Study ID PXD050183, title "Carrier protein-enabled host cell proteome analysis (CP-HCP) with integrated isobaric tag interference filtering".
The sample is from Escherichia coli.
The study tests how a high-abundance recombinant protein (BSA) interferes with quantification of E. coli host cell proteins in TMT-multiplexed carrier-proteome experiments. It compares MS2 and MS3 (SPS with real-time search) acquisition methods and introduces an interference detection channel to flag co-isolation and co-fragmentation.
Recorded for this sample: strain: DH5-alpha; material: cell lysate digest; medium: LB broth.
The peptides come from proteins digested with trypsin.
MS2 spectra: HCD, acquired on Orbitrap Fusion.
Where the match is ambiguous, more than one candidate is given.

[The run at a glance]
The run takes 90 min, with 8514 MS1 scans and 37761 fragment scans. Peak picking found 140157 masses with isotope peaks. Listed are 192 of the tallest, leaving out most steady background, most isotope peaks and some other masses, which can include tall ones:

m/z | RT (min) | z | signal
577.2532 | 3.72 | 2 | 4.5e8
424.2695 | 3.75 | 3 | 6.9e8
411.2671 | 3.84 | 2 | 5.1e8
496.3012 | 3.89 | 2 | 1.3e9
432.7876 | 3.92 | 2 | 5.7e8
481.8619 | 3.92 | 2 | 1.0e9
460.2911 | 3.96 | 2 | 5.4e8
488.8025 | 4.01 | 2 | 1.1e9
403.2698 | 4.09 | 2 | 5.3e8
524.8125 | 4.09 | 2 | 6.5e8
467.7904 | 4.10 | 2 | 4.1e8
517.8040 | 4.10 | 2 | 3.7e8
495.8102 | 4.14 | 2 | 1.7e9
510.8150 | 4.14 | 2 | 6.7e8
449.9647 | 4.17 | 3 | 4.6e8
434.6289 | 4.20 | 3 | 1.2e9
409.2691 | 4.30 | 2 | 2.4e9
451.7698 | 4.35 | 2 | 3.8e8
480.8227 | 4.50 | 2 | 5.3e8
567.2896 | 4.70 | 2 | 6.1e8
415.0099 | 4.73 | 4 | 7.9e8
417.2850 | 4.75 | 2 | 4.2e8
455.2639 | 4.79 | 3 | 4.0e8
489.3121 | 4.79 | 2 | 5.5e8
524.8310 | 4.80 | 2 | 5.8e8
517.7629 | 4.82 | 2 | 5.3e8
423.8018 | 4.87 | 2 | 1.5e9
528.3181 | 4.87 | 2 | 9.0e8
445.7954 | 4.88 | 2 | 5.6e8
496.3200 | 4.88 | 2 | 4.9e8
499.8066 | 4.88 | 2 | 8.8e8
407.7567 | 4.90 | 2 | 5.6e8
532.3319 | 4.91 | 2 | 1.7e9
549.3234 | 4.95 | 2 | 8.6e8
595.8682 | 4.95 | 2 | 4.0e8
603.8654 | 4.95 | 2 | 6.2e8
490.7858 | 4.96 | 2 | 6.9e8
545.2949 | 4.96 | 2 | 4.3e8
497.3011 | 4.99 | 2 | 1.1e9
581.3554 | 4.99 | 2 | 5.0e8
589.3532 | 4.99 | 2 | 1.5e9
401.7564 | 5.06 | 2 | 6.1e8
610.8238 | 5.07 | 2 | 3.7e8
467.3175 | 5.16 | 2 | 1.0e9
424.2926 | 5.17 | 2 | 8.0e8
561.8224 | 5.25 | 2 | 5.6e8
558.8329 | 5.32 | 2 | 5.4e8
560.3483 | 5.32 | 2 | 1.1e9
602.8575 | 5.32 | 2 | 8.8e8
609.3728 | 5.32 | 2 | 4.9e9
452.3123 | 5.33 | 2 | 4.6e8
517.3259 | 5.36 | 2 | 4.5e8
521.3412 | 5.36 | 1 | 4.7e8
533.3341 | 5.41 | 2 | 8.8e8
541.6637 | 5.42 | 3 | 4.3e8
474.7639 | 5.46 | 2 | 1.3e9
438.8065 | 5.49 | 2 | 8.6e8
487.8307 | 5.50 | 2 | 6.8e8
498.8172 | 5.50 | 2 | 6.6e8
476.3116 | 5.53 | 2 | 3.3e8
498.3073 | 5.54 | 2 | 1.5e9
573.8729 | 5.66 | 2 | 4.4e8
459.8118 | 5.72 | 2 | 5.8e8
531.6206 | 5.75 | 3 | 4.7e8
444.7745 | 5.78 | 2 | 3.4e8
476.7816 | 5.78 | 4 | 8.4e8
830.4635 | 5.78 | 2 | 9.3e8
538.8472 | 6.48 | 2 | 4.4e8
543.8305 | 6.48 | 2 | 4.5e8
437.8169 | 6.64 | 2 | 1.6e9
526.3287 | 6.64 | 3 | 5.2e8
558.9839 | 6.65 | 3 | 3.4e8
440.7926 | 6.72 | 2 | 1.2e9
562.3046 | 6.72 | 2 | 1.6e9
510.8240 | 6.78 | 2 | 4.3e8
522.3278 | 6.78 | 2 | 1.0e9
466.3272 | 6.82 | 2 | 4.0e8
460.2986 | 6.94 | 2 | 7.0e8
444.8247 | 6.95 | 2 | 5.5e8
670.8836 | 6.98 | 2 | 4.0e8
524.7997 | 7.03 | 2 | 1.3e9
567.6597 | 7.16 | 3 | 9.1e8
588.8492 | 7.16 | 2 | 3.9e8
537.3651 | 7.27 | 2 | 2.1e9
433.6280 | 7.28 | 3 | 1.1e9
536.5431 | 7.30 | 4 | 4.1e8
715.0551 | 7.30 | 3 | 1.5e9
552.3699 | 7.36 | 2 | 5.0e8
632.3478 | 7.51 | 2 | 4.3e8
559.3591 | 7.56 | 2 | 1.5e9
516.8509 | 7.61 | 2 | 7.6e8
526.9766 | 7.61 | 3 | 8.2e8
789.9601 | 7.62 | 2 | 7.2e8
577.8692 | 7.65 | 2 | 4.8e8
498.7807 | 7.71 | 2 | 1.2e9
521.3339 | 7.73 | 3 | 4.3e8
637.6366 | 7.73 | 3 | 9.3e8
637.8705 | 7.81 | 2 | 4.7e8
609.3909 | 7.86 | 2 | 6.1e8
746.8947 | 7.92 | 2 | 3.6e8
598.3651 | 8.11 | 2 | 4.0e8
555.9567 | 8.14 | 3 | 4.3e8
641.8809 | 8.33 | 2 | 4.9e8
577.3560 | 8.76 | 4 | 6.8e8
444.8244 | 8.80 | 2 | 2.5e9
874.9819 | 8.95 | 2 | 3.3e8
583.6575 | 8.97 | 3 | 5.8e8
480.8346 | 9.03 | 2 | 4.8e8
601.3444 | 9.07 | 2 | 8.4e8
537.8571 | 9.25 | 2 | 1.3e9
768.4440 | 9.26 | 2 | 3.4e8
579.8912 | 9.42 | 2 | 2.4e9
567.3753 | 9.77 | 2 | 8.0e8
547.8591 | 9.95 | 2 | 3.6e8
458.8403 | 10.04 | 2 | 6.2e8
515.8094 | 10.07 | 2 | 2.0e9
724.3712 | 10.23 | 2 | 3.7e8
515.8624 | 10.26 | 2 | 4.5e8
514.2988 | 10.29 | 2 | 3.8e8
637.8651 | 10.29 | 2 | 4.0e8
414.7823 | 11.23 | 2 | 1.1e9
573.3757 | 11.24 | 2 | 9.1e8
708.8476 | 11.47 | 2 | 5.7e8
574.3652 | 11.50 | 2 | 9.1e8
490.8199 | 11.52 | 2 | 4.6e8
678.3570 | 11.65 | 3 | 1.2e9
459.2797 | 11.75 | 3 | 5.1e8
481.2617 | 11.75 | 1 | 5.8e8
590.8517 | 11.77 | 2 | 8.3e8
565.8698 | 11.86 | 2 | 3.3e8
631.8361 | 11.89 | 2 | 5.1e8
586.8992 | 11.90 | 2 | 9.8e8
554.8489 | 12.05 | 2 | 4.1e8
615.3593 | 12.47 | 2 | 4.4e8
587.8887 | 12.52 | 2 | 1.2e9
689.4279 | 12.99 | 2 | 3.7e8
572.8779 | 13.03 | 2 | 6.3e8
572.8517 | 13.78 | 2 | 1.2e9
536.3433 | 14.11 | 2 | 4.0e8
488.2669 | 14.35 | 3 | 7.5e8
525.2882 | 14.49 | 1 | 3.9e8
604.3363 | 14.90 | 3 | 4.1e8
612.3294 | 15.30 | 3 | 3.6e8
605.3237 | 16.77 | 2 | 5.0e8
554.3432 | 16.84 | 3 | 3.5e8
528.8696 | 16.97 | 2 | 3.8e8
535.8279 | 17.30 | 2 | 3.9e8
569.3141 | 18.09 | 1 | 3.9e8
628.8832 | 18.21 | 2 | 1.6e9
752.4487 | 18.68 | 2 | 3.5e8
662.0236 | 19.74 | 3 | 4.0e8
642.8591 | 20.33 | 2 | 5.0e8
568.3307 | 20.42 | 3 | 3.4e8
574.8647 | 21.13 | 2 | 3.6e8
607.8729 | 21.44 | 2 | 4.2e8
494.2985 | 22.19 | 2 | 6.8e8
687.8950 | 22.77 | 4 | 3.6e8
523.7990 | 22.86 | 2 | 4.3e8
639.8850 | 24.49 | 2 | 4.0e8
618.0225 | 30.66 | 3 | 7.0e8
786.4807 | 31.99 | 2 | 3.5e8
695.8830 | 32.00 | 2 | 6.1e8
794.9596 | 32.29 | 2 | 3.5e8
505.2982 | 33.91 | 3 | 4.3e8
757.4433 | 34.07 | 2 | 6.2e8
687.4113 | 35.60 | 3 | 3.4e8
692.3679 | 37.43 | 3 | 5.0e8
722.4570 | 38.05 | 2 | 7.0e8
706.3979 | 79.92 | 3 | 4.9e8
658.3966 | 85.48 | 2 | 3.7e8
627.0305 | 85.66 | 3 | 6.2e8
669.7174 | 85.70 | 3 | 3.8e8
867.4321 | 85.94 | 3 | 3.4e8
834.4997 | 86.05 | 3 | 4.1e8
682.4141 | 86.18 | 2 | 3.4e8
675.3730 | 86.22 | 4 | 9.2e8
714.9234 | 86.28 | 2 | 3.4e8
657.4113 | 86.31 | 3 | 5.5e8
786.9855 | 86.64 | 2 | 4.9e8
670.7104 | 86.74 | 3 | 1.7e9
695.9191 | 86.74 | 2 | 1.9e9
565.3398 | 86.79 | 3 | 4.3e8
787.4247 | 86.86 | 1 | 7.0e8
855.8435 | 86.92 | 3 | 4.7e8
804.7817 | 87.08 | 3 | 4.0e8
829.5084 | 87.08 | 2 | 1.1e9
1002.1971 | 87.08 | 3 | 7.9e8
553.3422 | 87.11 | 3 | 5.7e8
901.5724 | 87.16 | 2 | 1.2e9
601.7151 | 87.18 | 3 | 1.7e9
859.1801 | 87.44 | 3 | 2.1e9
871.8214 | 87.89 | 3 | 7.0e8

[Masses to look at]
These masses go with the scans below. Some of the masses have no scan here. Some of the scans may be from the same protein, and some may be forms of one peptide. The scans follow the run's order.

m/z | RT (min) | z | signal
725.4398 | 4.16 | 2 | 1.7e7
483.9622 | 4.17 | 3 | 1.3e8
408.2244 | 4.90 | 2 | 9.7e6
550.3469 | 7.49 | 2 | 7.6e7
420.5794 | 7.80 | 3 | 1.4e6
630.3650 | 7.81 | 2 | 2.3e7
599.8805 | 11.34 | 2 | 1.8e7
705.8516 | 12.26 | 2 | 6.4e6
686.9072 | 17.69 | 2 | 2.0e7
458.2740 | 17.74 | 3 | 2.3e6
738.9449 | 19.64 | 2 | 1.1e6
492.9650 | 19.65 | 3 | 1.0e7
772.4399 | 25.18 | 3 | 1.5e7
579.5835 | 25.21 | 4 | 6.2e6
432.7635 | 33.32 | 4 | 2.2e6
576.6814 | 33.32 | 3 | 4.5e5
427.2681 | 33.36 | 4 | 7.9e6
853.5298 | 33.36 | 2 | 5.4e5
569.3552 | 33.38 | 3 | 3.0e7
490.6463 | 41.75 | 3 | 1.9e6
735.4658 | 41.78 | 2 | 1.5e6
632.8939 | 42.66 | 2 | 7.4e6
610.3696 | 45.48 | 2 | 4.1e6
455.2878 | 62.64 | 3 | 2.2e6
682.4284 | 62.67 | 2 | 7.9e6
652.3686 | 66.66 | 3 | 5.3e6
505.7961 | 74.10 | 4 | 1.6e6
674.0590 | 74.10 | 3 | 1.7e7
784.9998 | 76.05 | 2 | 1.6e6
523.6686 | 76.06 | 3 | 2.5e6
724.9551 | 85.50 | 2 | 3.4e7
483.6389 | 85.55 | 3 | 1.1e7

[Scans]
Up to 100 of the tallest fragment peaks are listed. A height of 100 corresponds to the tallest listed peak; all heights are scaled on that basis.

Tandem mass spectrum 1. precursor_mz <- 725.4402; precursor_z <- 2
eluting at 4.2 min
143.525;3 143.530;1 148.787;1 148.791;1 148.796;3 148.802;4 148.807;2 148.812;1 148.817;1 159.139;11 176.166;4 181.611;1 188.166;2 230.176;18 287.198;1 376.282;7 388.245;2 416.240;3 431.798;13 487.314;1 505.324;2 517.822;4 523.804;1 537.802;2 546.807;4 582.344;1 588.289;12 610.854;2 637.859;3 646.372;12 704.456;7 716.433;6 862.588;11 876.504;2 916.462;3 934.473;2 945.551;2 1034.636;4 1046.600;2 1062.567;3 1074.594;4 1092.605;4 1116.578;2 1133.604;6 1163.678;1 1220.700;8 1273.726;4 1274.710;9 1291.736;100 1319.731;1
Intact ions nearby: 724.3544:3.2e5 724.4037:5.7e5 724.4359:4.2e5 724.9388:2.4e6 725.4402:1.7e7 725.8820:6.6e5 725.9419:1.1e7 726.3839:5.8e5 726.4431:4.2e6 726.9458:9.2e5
Candidates:
#1 (tmt)-GEGDK(tmt)EK(tmt) (high, 99%)
Ions assigned:
y1: 376.282
y2: 505.324
y3: 862.588
y5: 1034.636
y5²⁺: 517.822
y6: 1163.678
y6²⁺: 582.344
b1: 287.198
b2: 416.240
b4: 588.289
b5: 945.551
b6: 1074.594
b6²⁺: 537.802
y2-H2O: 487.314
a2: 388.245
a6: 1046.600
p-H2O²⁺: 716.433

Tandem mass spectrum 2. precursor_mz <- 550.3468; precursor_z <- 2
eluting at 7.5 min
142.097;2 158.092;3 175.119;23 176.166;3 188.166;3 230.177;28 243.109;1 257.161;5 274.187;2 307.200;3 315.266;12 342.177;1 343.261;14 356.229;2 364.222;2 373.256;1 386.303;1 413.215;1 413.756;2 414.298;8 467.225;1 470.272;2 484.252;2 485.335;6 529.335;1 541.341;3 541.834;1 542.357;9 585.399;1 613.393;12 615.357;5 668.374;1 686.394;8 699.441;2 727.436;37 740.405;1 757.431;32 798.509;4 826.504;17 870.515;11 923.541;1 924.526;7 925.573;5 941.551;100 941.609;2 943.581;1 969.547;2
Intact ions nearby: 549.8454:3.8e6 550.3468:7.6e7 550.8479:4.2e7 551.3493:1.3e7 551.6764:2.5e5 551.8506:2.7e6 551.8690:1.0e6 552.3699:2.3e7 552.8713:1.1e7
Candidates:
#1 (tmt)-IAAGANVVR (high, 99%)
Ions assigned:
y1: 175.119
y2: 274.187
y3: 373.256
y6: 615.357
y7: 686.394
y8: 757.431
b1: 343.261
b2: 414.298
b3: 485.335
b4: 542.357
b5: 613.393
b6: 727.436
b7: 826.504
b8: 925.573
y1-NH3: 158.092
y2-NH3: 257.161
y3-NH3: 356.229
y4-NH3: 470.272
y8-NH3: 740.405
a1: 315.266
a2: 386.303
a5: 585.399
a6: 699.441
a7: 798.509
p-H2O²⁺: 541.341
p-NH3²⁺: 541.834
GAN internal: 243.109
GANV internal: 342.177

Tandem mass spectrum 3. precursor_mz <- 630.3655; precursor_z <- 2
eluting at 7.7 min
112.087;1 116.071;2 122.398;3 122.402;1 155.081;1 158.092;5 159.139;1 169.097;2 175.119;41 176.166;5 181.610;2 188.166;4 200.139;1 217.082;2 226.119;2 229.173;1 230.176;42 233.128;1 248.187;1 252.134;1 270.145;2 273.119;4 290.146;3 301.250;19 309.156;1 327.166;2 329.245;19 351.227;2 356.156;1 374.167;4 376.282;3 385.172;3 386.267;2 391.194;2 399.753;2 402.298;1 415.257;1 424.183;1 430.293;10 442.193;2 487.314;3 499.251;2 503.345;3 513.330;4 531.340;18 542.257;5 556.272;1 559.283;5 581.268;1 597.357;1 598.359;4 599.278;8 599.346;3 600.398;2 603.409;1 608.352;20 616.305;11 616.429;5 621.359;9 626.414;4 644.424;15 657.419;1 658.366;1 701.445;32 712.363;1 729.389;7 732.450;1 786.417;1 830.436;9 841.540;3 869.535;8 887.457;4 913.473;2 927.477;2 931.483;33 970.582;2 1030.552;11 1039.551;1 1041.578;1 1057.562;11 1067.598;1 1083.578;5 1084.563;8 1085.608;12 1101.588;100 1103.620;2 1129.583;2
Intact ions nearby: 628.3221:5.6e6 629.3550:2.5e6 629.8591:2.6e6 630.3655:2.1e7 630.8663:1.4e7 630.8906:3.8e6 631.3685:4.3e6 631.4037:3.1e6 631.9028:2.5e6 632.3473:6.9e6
Candidates:
#1 (tmt)-VTTLGPATDR (high, 99%)
Ions assigned:
y1: 175.119
y2: 290.146
y3: 391.194
y5: 559.283
y6: 616.305
y7: 729.389
y8: 830.436
y9: 931.483
b1: 329.245
b2: 430.293
b3: 531.340
b4: 644.424
b5: 701.445
b7: 869.535
b8: 970.582
b9: 1085.608
y1-NH3: 158.092
y2-NH3: 273.119
y3-NH3: 374.167
y5-NH3: 542.257
y6-NH3: 599.278
y7-NH3: 712.363
y9-H2O: 913.473
b3-H2O: 513.330
b4-H2O: 626.414
b9-H2O: 1067.598
a2: 402.298
a3: 503.345
a7: 841.540
p-H2O²⁺: 621.359
GP internal: 155.081
PA internal: 169.097
TD internal: 217.082
GPA internal: 226.119
PAT-H2O internal: 252.134
PAT internal: 270.145
GPAT internal: 327.166
PATD internal: 385.172
immonium R-NH3: 112.087

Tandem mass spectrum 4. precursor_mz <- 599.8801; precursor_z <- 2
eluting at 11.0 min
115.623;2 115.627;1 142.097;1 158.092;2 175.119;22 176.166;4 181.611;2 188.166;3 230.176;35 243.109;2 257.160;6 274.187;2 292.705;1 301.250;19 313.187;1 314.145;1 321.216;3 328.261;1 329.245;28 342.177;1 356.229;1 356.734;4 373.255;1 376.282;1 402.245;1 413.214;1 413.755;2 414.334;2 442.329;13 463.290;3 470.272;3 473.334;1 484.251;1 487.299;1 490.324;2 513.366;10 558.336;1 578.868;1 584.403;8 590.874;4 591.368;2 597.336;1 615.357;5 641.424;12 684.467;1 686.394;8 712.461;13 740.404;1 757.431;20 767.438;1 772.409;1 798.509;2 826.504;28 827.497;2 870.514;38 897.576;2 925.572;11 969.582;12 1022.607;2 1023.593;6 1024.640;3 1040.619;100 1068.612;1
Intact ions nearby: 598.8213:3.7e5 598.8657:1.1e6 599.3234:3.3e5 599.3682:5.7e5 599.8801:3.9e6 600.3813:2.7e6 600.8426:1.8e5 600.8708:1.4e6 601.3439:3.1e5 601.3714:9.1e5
Against scan 2, this peptide measures about 99.07 Da heavier. Shared peaks include scan 2's y1, y2, y3, y6, y7 and y8. Moved by the same mass: that scan's b1 to 442.329 (b2 here), b2 to 513.366 (b3 here), b3 to 584.403 (b4 here), b4 to 641.424 (b5 here), b5 to 712.461 (b6 here).
Candidates:
#1 (tmt)-VIAAGANVVR (high, 99%)
Ions assigned:
y1: 175.119
y2: 274.187
y3: 373.255
y4: 487.299
y5: 558.336
y6: 615.357
y7: 686.394
y8: 757.431
y9: 870.514
b1: 329.245
b2: 442.329
b3: 513.366
b4: 584.403
b5: 641.424
b6: 712.461
b7: 826.504
b8: 925.572
b9: 1024.640
y1-NH3: 158.092
y2-NH3: 257.160
y3-NH3: 356.229
y4-NH3: 470.272
y8-NH3: 740.404
a1: 301.250
a2: 414.334
a6: 684.467
a7: 798.509
a8: 897.576
p-H2O²⁺: 590.874
p-NH3²⁺: 591.368
GAN internal: 243.109
NVV internal: 313.187
AGAN internal: 314.145
GANV internal: 342.177

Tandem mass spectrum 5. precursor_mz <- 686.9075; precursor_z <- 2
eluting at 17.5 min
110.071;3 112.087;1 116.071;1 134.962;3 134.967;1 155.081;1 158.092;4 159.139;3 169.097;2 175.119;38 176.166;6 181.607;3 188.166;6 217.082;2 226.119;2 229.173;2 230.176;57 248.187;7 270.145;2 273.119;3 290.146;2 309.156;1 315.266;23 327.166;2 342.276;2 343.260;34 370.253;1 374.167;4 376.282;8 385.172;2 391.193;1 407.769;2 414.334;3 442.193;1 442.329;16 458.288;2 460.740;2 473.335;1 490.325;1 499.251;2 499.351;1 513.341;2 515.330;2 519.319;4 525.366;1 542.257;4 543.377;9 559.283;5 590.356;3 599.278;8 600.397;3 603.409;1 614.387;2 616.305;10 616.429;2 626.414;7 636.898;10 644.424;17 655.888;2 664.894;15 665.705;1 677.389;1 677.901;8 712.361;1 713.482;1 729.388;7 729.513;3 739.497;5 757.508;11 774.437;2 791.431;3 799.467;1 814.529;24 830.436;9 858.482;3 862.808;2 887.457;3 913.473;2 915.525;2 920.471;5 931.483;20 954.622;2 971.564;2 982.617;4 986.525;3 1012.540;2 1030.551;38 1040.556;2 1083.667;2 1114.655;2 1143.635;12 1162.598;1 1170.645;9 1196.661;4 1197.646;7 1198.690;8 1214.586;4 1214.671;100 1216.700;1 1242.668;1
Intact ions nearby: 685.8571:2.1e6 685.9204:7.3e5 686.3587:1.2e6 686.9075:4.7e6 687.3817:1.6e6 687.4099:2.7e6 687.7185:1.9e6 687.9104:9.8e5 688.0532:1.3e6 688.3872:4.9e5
Relative to scan 3, this peptide measures about 113.08 Da heavier. The peaks in common include that scan's y1, y2, y3, y5, y6, y7, y8 and y9. Shifted by that mass: scan 3's b1 to 442.329 (b2 here), b2 to 543.377 (b3 here), b3 to 644.424 (b4 here), b4 to 757.508 (b5 here), b5 to 814.529 (b6 here).
Candidates:
#1 (tmt)-IVTTLGPATDR (high, 99%)
Ions assigned:
y1: 175.119
y2: 290.146
y3: 391.193
y5: 559.283
y6: 616.305
y7: 729.388
y8: 830.436
y9: 931.483
y10: 1030.551
b1: 343.260
b2: 442.329
b3: 543.377
b4: 644.424
b5: 757.508
b6: 814.529
b8: 982.617
b9: 1083.667
b10: 1198.690
y1-NH3: 158.092
y2-NH3: 273.119
y3-NH3: 374.167
y5-NH3: 542.257
y6-NH3: 599.278
y7-NH3: 712.361
y9-H2O: 913.473
y10-H2O: 1012.540
b3-H2O: 525.366
b4-H2O: 626.414
b5-H2O: 739.497
a1: 315.266
a2: 414.334
a5: 729.513
a8: 954.622
p-H2O²⁺: 677.901
GP internal: 155.081
PA internal: 169.097
TD internal: 217.082
GPA internal: 226.119
PAT internal: 270.145
GPAT internal: 327.166
PATD internal: 385.172
immonium R-NH3: 112.087

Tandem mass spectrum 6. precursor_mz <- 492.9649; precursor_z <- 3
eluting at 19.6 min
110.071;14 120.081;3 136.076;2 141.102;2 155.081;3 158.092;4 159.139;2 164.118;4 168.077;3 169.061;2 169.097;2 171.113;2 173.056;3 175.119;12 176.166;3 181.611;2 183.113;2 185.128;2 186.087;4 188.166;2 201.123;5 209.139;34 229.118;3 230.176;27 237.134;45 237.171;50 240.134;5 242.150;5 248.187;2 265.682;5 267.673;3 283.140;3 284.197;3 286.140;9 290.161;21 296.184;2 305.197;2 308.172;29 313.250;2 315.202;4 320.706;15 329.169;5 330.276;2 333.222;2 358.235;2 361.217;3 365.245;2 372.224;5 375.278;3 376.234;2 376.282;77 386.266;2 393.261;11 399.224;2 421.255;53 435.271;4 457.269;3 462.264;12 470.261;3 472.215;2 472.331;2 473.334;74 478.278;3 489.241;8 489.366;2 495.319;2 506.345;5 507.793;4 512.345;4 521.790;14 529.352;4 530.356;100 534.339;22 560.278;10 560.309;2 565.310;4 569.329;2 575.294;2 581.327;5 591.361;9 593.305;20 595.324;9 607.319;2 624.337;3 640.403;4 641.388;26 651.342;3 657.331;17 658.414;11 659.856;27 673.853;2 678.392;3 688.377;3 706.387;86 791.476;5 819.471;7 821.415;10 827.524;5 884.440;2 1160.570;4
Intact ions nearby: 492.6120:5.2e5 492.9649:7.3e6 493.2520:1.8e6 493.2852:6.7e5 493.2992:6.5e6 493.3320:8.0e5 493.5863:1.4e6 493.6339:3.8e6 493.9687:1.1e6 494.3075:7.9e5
Candidates:
#1 HVAILGDLQGPK(tmt) (high, 99%)
Ions assigned:
y2²⁺: 237.171
y3²⁺: 265.682
y4: 658.414
b2: 237.134
b3: 308.172
b4: 421.255
b5: 534.339
b5²⁺: 267.673
b6: 591.361
b6²⁺: 296.184
b7: 706.387
b8: 819.471
y4-NH3: 641.388
b3-H2O: 290.161
b7-H2O: 688.377
a2: 209.139
a4: 393.261
a5: 506.345
a7: 678.392
a8: 791.476
GP internal: 155.081
QG-CO internal: 158.092
VA internal: 171.113
GD internal: 173.056
AI internal: 185.128
QG internal: 186.087
DL-CO internal: 201.123
DL internal: 229.118
LQ internal: 242.150
QGP internal: 283.140
VAI internal: 284.197
LGD internal: 286.140
ILGD internal: 399.224
immonium H: 110.071

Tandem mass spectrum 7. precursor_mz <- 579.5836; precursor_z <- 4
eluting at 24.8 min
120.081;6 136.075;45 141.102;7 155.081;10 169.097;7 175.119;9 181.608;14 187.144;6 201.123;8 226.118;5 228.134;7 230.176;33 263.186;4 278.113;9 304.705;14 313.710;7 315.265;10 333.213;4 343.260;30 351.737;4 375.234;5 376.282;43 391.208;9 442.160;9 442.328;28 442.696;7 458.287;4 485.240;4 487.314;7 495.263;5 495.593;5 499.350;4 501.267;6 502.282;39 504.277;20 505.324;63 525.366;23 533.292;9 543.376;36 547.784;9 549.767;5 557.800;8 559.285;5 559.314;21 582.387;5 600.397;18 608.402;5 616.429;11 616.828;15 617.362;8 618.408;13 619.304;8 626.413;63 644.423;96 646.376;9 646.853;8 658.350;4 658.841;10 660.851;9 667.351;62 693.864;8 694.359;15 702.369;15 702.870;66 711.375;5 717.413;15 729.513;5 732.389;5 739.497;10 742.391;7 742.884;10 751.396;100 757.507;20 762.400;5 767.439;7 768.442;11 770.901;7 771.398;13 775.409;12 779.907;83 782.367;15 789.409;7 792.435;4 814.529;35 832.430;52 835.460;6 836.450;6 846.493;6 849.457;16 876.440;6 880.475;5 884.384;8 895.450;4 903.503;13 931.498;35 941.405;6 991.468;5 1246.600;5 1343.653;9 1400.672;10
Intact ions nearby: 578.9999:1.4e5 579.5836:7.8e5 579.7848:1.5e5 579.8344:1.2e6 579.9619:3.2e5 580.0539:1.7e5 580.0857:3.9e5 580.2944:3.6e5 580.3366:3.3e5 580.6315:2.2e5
Against scan 5, the neutral mass is about 942.50 Da heavier. Recurring here: scan 5's b1, b2, b3, b4, b5 and b6.
Candidates:
#1 (tmt)-IVTTLGPATDRDNNLEK(tmt) (high, 99%)
Ions assigned:
y1: 376.282
y2: 505.324
y3: 618.408
y5: 846.493
y7²⁺: 559.314
y8²⁺: 616.828
y9²⁺: 667.351
y10²⁺: 702.870
y11²⁺: 751.396
y11³⁺: 501.267
y12²⁺: 779.907
y13²⁺: 836.450
y16³⁺: 658.350
b1: 343.260
b2: 442.328
b3: 543.376
b4: 644.423
b5: 757.507
b6: 814.529
b13²⁺: 792.435
b14²⁺: 849.457
y2-H2O: 487.314
y3-H2O: 600.397
y9-NH3²⁺: 658.841
y10-H2O²⁺: 693.864
y10-NH3²⁺: 694.359
y11-H2O²⁺: 742.391
y11-NH3²⁺: 742.884
y12-H2O²⁺: 770.901
y12-NH3²⁺: 771.398
b3-H2O: 525.366
b4-H2O: 626.413
b5-H2O: 739.497
a1: 315.265
a4: 616.429
a5: 729.513
PA-CO internal: 141.102
GP internal: 155.081
PA internal: 169.097
VT internal: 201.123
GPA internal: 226.118
NL internal: 228.134

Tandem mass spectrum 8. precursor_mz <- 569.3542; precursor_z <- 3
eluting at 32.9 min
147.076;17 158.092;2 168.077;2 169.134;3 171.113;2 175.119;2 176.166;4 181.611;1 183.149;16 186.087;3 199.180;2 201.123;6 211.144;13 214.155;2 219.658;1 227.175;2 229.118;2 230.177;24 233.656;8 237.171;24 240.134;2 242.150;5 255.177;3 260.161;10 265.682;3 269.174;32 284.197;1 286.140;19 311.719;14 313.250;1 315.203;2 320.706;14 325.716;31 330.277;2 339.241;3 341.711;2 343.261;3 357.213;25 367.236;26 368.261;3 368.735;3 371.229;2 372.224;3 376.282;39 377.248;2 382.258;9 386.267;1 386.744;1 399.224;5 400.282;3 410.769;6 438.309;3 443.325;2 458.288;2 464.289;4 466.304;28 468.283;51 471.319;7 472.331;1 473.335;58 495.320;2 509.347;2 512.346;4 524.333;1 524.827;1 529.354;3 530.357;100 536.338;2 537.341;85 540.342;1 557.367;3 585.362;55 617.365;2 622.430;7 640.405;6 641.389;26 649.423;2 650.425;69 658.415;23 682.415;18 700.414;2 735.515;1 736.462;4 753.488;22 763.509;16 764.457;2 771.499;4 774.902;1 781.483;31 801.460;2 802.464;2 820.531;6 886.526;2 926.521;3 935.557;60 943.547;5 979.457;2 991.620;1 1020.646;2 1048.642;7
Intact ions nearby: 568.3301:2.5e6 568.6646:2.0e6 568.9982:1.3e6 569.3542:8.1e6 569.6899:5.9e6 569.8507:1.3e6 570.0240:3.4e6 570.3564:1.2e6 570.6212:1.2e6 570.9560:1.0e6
Relative to scan 6, the neutral mass is about 229.17 Da heavier. Recurring here: that scan's y2²⁺, y3²⁺ and y4. Moved by the same mass, divided by the ion's charge: that scan's b2 to 466.304, b3 to 537.341, b4 to 650.425, b5 to 763.509, b5²⁺ to 382.258.
Candidates:
#1 (tmt)-HVAILGDLQGPK(tmt) (high, 99%)
Ions assigned:
y1: 376.282
y2: 473.335
y2²⁺: 237.171
y3: 530.357
y3²⁺: 265.682
y4: 658.415
y5: 771.499
y6: 886.526
y7: 943.547
y9²⁺: 585.362
b1: 367.236
b2: 466.304
b2²⁺: 233.656
b3: 537.341
b3²⁺: 269.174
b4: 650.425
b4²⁺: 325.716
b5: 763.509
b5²⁺: 382.258
b6: 820.531
b6²⁺: 410.769
b7: 935.557
b7²⁺: 468.283
b8: 1048.642
b8²⁺: 524.827
b10²⁺: 617.365
y3-H2O: 512.346
y4-H2O: 640.405
y4-NH3: 641.389
y7-NH3: 926.521
a1: 339.241
a2: 438.309
a3: 509.347
a4: 622.430
a5: 735.515
a8: 1020.646
QG-CO internal: 158.092
VA internal: 171.113
QG internal: 186.087
IL-CO internal: 199.180
DL-CO internal: 201.123
LQ-CO internal: 214.155
IL internal: 227.175
DL internal: 229.118
LQ internal: 242.150
VAI internal: 284.197

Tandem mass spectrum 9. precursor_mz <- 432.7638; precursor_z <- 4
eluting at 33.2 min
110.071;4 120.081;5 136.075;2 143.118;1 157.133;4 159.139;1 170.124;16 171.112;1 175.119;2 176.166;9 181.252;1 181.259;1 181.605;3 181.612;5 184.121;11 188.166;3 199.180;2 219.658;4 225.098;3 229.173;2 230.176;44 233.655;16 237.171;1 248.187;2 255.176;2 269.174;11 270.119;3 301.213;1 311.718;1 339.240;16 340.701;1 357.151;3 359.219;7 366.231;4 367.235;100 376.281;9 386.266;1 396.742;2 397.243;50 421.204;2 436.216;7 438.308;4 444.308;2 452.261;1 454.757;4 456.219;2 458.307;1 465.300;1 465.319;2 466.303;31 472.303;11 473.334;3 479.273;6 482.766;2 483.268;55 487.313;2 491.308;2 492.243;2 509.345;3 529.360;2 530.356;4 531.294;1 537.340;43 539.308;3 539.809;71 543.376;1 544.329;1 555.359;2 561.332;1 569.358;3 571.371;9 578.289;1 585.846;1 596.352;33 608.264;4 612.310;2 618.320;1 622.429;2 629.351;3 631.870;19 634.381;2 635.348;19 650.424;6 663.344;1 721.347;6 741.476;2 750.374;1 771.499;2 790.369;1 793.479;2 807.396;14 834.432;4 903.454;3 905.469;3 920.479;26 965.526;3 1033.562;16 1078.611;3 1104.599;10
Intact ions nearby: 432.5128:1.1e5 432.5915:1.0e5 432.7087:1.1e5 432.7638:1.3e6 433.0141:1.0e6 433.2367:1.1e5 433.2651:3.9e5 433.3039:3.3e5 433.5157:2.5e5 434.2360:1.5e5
Relative to scan 8, this peptide measures about 21.99 Da heavier. Shared peaks include that scan's b3, b3²⁺, b4, y1, y2, y2²⁺, y3 and y5. Moved by the same mass, divided by the ion's charge: scan 8's b7²⁺ to 479.273, y7 to 965.526, y9²⁺ to 596.352.
Candidates:
#1 (tmt)-HVAILGDLQGPK(tmt), carrying a sodium ion in place of a proton (+21.982 Da) at an undetermined site (fairly high, 90%)
Ions assigned:
y1: 376.281
y2: 473.334
y2²⁺: 237.171
y3: 530.356
y5: 771.499
y6²⁺: 454.757
y7: 965.526
y7²⁺: 483.268
y8: 1078.611
y8²⁺: 539.809
y9²⁺: 596.352
y10²⁺: 631.870
b1: 367.235
b1²⁺: 184.121
b2: 466.303
b2²⁺: 233.655
b3: 537.340
b3²⁺: 269.174
b4: 650.424
b7²⁺: 479.273
y8-NH3²⁺: 531.294
a1: 339.240
a2: 438.308
a3: 509.345
a4: 622.429
VA-CO internal: 143.118
VA internal: 171.112
immonium H: 110.071

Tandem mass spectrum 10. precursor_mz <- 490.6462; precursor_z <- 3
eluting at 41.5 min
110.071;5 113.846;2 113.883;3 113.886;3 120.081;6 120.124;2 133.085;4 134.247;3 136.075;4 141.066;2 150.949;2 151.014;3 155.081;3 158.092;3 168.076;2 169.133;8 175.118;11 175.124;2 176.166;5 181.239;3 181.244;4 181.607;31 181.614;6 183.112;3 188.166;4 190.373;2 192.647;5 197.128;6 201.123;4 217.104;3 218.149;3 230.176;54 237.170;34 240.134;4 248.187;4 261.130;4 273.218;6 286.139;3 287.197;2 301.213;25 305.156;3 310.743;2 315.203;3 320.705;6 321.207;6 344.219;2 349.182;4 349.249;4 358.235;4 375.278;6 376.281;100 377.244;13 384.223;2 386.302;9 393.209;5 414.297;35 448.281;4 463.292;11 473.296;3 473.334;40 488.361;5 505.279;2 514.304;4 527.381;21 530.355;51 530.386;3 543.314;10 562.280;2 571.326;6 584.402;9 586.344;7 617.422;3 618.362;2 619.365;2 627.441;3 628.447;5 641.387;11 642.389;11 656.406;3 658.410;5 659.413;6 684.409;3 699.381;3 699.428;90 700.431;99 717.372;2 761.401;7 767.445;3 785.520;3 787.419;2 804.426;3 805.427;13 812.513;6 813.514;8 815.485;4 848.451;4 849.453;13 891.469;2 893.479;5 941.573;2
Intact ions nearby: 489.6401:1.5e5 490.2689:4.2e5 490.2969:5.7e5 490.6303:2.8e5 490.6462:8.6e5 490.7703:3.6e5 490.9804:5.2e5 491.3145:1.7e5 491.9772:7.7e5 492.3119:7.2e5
Relative to scan 6, the neutral mass is about 6.96 Da lighter. Recurring here: that scan's y2²⁺ and y4. Shifted by that mass: scan 6's b3 to 301.213 (b1 here), b4 to 414.297 (b2 here), b5 to 527.381 (b3 here), b6 to 584.402 (b4 here), b7 to 699.428 (b5 here).
Candidates:
#1 (tmt)-AILGDLQGPK(tmt) (high, 99%)
Ions assigned:
y1: 376.281
y2: 473.334
y2²⁺: 237.170
y3: 530.355
y4: 658.410
b1: 301.213
b2: 414.297
b3: 527.381
b4: 584.402
b5: 699.428
b6: 812.513
y4-NH3: 641.387
a1: 273.218
a2: 386.302
GP internal: 155.081

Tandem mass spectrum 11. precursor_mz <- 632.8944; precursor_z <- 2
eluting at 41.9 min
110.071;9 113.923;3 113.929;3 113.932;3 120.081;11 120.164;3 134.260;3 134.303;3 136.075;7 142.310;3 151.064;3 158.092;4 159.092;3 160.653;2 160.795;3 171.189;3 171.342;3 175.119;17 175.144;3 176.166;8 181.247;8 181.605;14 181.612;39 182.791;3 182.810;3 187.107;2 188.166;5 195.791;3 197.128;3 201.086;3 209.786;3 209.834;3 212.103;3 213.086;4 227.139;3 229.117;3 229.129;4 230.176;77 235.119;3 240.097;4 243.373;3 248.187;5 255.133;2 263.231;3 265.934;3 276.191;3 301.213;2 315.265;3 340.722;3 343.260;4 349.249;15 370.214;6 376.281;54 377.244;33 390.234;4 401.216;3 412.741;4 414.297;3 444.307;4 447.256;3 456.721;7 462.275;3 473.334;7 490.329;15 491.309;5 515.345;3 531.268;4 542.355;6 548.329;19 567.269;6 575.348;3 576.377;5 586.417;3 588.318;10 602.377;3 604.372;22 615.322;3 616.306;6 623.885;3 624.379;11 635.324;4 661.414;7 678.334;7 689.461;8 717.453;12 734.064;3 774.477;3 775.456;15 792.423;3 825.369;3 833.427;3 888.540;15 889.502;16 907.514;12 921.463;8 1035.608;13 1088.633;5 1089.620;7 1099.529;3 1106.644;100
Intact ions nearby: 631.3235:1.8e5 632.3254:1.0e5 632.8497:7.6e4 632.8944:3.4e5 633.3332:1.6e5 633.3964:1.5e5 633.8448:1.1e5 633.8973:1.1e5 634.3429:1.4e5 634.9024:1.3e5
Candidates:
#1 (tmt)-FLNIGDK(tmt) (high, 99%)
Ions assigned:
y1: 376.281
y2: 491.309
y3: 548.329
y4: 661.414
y5: 775.456
y6: 888.540
b1: 377.244
b2: 490.329
b3: 604.372
b4: 717.453
b5: 774.477
b6: 889.502
a1: 349.249
a3: 576.377
a4: 689.461
p-H2O²⁺: 623.885
p-NH3²⁺: 624.379
immonium F: 120.081

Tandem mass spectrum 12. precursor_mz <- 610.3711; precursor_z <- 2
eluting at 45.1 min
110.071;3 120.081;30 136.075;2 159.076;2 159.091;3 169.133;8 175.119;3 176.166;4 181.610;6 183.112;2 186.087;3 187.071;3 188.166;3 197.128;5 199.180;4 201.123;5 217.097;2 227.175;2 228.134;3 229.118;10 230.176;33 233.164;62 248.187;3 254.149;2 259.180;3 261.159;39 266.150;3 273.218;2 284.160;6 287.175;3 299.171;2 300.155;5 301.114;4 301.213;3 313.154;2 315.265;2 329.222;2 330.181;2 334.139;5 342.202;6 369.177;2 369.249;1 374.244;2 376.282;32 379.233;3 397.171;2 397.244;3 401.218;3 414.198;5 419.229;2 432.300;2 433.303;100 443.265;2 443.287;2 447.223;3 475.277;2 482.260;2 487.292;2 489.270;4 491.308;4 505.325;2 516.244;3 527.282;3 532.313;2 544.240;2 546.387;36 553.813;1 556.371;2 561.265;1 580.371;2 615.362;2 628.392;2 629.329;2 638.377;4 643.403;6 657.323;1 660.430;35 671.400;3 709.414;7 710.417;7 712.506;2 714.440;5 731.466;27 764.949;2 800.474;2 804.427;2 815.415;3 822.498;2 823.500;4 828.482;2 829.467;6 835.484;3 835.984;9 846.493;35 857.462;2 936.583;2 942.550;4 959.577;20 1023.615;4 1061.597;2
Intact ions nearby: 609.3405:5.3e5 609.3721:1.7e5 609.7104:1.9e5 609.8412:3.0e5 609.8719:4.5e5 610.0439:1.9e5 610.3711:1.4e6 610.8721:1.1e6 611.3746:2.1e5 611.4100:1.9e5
Candidates:
#1 FLLDANLGK(tmt) (high, 99%)
Ions assigned:
y1: 376.282
y2: 433.303
y3: 546.387
y4: 660.430
y5: 731.466
y6: 846.493
y7: 959.577
b2: 261.159
b3: 374.244
b4: 489.270
y4-NH3: 643.403
y5-NH3: 714.440
y6-H2O: 828.482
y6-NH3: 829.467
y7-NH3: 942.550
b6-NH3: 657.323
a2: 233.164
DA-CO internal: 159.076
AN internal: 186.087
DA internal: 187.071
LL-CO internal: 199.180
LD-CO internal: 201.123
LL internal: 227.175
NL internal: 228.134
LD internal: 229.118
ANL internal: 299.171
LDA internal: 300.155
DAN internal: 301.114
LLD internal: 342.202
LDAN internal: 414.198
immonium F: 120.081

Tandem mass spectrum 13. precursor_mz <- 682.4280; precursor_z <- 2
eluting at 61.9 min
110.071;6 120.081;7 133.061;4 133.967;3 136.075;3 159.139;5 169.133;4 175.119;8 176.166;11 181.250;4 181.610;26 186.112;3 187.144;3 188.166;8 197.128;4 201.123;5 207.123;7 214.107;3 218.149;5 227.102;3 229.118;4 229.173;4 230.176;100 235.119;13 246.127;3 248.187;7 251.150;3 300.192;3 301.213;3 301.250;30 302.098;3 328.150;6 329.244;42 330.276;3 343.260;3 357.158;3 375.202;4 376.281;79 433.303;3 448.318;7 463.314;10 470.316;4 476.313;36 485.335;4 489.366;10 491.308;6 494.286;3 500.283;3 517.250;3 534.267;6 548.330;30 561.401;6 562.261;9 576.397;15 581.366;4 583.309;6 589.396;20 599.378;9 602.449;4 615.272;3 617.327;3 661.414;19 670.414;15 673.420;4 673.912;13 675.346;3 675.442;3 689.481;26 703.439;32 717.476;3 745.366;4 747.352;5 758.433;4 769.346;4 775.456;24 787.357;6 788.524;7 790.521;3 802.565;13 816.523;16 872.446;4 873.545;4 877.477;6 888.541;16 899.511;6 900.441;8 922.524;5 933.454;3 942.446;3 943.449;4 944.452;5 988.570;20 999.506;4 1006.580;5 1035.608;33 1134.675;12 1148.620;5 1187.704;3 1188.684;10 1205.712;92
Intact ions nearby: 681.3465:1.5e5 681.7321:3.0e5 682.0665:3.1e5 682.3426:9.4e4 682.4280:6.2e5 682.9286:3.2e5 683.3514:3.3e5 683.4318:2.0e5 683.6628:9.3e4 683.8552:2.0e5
Against scan 11, the neutral mass is about 99.07 Da heavier. Recurring here: scan 11's y1, y2, y3, y4, y5 and y6. Moved by the same mass: scan 11's b1 to 476.313 (b2 here), b2 to 589.396 (b3 here), b3 to 703.439 (b4 here), b4 to 816.523 (b5 here), b5 to 873.545 (b6 here).
Candidates:
#1 (tmt)-VFLNIGDK(tmt) (high, 99%)
Ions assigned:
y1: 376.281
y2: 491.308
y3: 548.330
y4: 661.414
y5: 775.456
y6: 888.541
y7: 1035.608
b1: 329.244
b2: 476.313
b3: 589.396
b4: 703.439
b5: 816.523
b6: 873.545
b7: 988.570
y5-NH3: 758.433
a1: 301.250
a2: 448.318
a3: 561.401
a4: 675.442
a5: 788.524
p-H2O²⁺: 673.420
p-NH3²⁺: 673.912
immonium F: 120.081

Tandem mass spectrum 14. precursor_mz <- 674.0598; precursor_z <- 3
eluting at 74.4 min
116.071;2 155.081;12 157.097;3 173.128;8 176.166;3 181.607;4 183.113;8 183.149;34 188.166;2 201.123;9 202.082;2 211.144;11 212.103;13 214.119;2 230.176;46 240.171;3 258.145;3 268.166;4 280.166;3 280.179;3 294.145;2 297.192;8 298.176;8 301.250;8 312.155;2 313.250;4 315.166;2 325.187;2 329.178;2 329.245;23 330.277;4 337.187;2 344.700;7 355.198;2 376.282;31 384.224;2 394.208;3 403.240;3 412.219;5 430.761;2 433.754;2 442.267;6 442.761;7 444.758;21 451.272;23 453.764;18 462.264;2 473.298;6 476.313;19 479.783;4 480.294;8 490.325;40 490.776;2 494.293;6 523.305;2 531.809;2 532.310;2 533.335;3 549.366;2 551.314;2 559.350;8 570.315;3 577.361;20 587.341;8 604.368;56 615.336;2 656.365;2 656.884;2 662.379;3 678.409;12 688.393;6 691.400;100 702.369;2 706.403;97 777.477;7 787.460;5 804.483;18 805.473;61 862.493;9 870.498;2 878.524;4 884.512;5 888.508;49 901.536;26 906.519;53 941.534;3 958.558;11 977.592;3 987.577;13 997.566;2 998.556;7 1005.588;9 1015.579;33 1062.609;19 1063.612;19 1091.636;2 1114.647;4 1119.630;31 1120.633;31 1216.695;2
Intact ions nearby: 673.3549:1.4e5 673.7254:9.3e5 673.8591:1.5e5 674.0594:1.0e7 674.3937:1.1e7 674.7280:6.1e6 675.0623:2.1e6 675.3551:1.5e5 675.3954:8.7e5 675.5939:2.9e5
Candidates:
#1 (tmt)-VFTEVTVGGPLSNNK(tmt) (high, 99%)
Ions assigned:
y1: 376.282
y2: 490.325
y3: 604.368
y4: 691.400
y5: 804.483
y6: 901.536
y6²⁺: 451.272
y7: 958.558
y7²⁺: 479.783
y8: 1015.579
y9: 1114.647
b1: 329.245
b2: 476.313
b3: 577.361
b4: 706.403
b5: 805.473
b6: 906.519
b7: 1005.588
b8: 1062.609
b9: 1119.630
b10: 1216.695
y2-NH3: 473.298
y3-NH3: 587.341
y6-NH3: 884.512
y6-H2O²⁺: 442.267
y6-NH3²⁺: 442.761
y7-NH3: 941.534
y8-H2O: 997.566
y8-NH3: 998.556
b3-H2O: 559.350
b4-H2O: 688.393
b5-H2O: 787.460
b6-H2O: 888.508
b7-H2O: 987.577
a1: 301.250
a3: 549.366
a4: 678.409
a5: 777.477
a6: 878.524
a7: 977.592
a9: 1091.636
GP internal: 155.081
VG internal: 157.097
VT-CO internal: 173.128
VT-H2O internal: 183.113
PL-CO internal: 183.149
VT internal: 201.123
SN internal: 202.082
PL internal: 211.144
GGP internal: 212.103
VGG internal: 214.119
TVG internal: 258.145
GPL internal: 268.166
PLS-H2O internal: 280.166
PLS internal: 298.176
LSN internal: 315.166
GGPL internal: 325.187
GPLS internal: 355.198
PLSN internal: 412.219
b8 iso1: 1063.612
b9 iso1: 1120.633

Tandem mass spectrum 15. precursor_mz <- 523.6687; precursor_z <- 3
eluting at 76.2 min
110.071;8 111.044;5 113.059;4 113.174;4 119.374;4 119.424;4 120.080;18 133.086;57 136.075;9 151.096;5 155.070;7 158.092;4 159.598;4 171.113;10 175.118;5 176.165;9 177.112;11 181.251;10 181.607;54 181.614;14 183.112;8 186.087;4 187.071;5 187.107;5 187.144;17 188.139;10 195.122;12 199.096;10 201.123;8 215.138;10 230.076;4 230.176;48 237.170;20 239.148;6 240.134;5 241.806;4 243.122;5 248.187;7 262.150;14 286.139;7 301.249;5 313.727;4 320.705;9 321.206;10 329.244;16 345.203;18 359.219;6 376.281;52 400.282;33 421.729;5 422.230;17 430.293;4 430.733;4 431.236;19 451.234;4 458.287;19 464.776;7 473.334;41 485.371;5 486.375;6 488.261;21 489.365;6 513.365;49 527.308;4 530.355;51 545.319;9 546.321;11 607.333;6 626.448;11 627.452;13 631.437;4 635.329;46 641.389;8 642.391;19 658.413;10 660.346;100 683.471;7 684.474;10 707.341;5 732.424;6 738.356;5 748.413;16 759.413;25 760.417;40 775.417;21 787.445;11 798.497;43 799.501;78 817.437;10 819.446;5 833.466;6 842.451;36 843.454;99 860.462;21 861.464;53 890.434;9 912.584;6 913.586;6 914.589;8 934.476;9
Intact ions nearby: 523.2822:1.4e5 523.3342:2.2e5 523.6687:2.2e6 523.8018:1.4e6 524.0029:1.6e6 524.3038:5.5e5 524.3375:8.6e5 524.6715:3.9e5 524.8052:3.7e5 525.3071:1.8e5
Relative to scan 6, the neutral mass is about 92.11 Da heavier. Shared peaks include that scan's y2²⁺ and y4. Shifted by that mass: scan 6's b2 to 329.244 (b1 here), b3 to 400.282 (b2 here), b4 to 513.365 (b3 here), b5 to 626.448 (b4 here), b6 to 683.471 (b5 here).
Candidates:
#1 (tmt)-VAILGDLQGPK(tmt) (high, 99%)
Ions assigned:
y1: 376.281
y2: 473.334
y2²⁺: 237.170
y3: 530.355
y4: 658.413
b1: 329.244
b2: 400.282
b3: 513.365
b4: 626.448
b5: 683.471
b6: 798.497
y4-NH3: 641.389
a1: 301.249
a3: 485.371

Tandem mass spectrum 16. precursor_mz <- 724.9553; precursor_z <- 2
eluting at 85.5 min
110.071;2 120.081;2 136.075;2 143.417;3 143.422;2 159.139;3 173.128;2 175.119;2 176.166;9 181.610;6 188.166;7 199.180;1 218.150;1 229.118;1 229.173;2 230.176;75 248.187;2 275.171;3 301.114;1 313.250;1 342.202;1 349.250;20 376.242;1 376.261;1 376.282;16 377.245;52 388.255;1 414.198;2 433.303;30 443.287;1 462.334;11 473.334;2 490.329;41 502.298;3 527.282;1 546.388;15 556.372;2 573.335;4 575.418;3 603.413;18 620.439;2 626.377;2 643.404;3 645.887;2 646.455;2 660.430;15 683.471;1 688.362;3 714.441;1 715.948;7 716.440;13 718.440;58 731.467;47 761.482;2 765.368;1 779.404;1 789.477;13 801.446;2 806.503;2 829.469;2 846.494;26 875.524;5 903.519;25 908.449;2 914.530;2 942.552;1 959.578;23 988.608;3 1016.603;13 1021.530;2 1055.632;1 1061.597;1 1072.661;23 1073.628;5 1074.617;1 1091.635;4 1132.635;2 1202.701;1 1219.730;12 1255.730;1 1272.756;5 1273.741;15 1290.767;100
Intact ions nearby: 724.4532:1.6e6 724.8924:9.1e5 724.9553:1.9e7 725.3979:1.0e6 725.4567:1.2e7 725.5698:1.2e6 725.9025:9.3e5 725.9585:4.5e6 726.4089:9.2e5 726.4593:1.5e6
Against scan 12, this peptide measures about 229.17 Da heavier. Recurring here: that scan's y1, y2, y3, y4, y5, y6 and y7. Moved by the same mass: that scan's b2 to 490.329, b3 to 603.413, b4 to 718.440.
Candidates:
#1 (tmt)-FLLDANLGK(tmt) (high, 99%)
Ions assigned:
y1: 376.282
y2: 433.303
y3: 546.388
y4: 660.430
y5: 731.467
y6: 846.494
y7: 959.578
y8: 1072.661
b1: 377.245
b2: 490.329
b3: 603.413
b4: 718.440
b5: 789.477
b6: 903.519
b7: 1016.603
b8: 1073.628
y4-NH3: 643.404
y5-NH3: 714.441
y6-NH3: 829.469
y7-NH3: 942.552
y8-NH3: 1055.632
a1: 349.250
a2: 462.334
a3: 575.418
a5: 761.482
a6: 875.524
a7: 988.608
p-H2O²⁺: 715.948
p-NH3²⁺: 716.440
LD internal: 229.118
DAN internal: 301.114
LLD internal: 342.202
immonium F: 120.081

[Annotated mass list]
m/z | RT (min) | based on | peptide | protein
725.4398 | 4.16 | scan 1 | (tmt)-GEGDK(tmt)EK(tmt) | pykA
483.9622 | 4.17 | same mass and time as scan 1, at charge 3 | (tmt)-GEGDK(tmt)EK(tmt) | pykA
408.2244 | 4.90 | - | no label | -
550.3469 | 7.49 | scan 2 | (tmt)-IAAGANVVR | pykA
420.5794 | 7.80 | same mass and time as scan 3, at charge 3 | (tmt)-VTTLGPATDR | pykA
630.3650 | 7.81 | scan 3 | (tmt)-VTTLGPATDR | pykA
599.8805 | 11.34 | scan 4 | (tmt)-VIAAGANVVR | pykA
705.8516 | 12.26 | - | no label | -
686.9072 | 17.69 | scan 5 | (tmt)-IVTTLGPATDR | pykA
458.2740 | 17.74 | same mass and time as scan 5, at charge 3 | (tmt)-IVTTLGPATDR | pykA
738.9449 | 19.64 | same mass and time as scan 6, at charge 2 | HVAILGDLQGPK(tmt) | pykA
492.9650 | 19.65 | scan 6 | HVAILGDLQGPK(tmt) | pykA
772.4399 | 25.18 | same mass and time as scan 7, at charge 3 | (tmt)-IVTTLGPATDRDNNLEK(tmt) | pykA
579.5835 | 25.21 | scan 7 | (tmt)-IVTTLGPATDRDNNLEK(tmt) | pykA
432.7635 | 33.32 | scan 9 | (tmt)-HVAILGDLQGPK(tmt) plus a sodium ion in place of a proton (+21.982 Da), site not determined | pykA
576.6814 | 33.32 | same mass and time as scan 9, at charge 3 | (tmt)-HVAILGDLQGPK(tmt) with a sodium ion in place of a proton (+21.982 Da); the site is not settled | pykA
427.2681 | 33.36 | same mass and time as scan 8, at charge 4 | (tmt)-HVAILGDLQGPK(tmt) | pykA
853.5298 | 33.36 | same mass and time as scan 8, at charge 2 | (tmt)-HVAILGDLQGPK(tmt) | pykA
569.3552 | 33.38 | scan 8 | (tmt)-HVAILGDLQGPK(tmt) | pykA
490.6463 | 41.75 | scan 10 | (tmt)-AILGDLQGPK(tmt) | pykA
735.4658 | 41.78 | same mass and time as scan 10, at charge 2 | (tmt)-AILGDLQGPK(tmt) | pykA
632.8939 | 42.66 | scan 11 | (tmt)-FLNIGDK(tmt) | pykA
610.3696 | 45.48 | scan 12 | FLLDANLGK(tmt) | pykA
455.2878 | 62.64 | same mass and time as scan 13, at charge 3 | (tmt)-VFLNIGDK(tmt) | pykA
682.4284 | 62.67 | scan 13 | (tmt)-VFLNIGDK(tmt) | pykA
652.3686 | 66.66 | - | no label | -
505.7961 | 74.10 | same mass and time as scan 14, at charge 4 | (tmt)-VFTEVTVGGPLSNNK(tmt) | pykA
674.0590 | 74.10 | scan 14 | (tmt)-VFTEVTVGGPLSNNK(tmt) | pykA
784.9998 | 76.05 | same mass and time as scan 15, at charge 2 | (tmt)-VAILGDLQGPK(tmt) | pykA
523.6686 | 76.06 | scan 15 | (tmt)-VAILGDLQGPK(tmt) | pykA
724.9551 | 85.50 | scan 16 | (tmt)-FLLDANLGK(tmt) | pykA
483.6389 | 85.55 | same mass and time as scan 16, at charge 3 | (tmt)-FLLDANLGK(tmt) | pykA

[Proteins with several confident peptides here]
- Scans 1, 2, 3, 4, 5, 6, 7, 8, 9, 10, 11, 12, 13, 14, 15 and 16: 13 peptides of Pyruvate kinase II (pykA, P21599). These scans cover residues 10-36, 64-75, 86-109 and 146-160 of its 480 residues.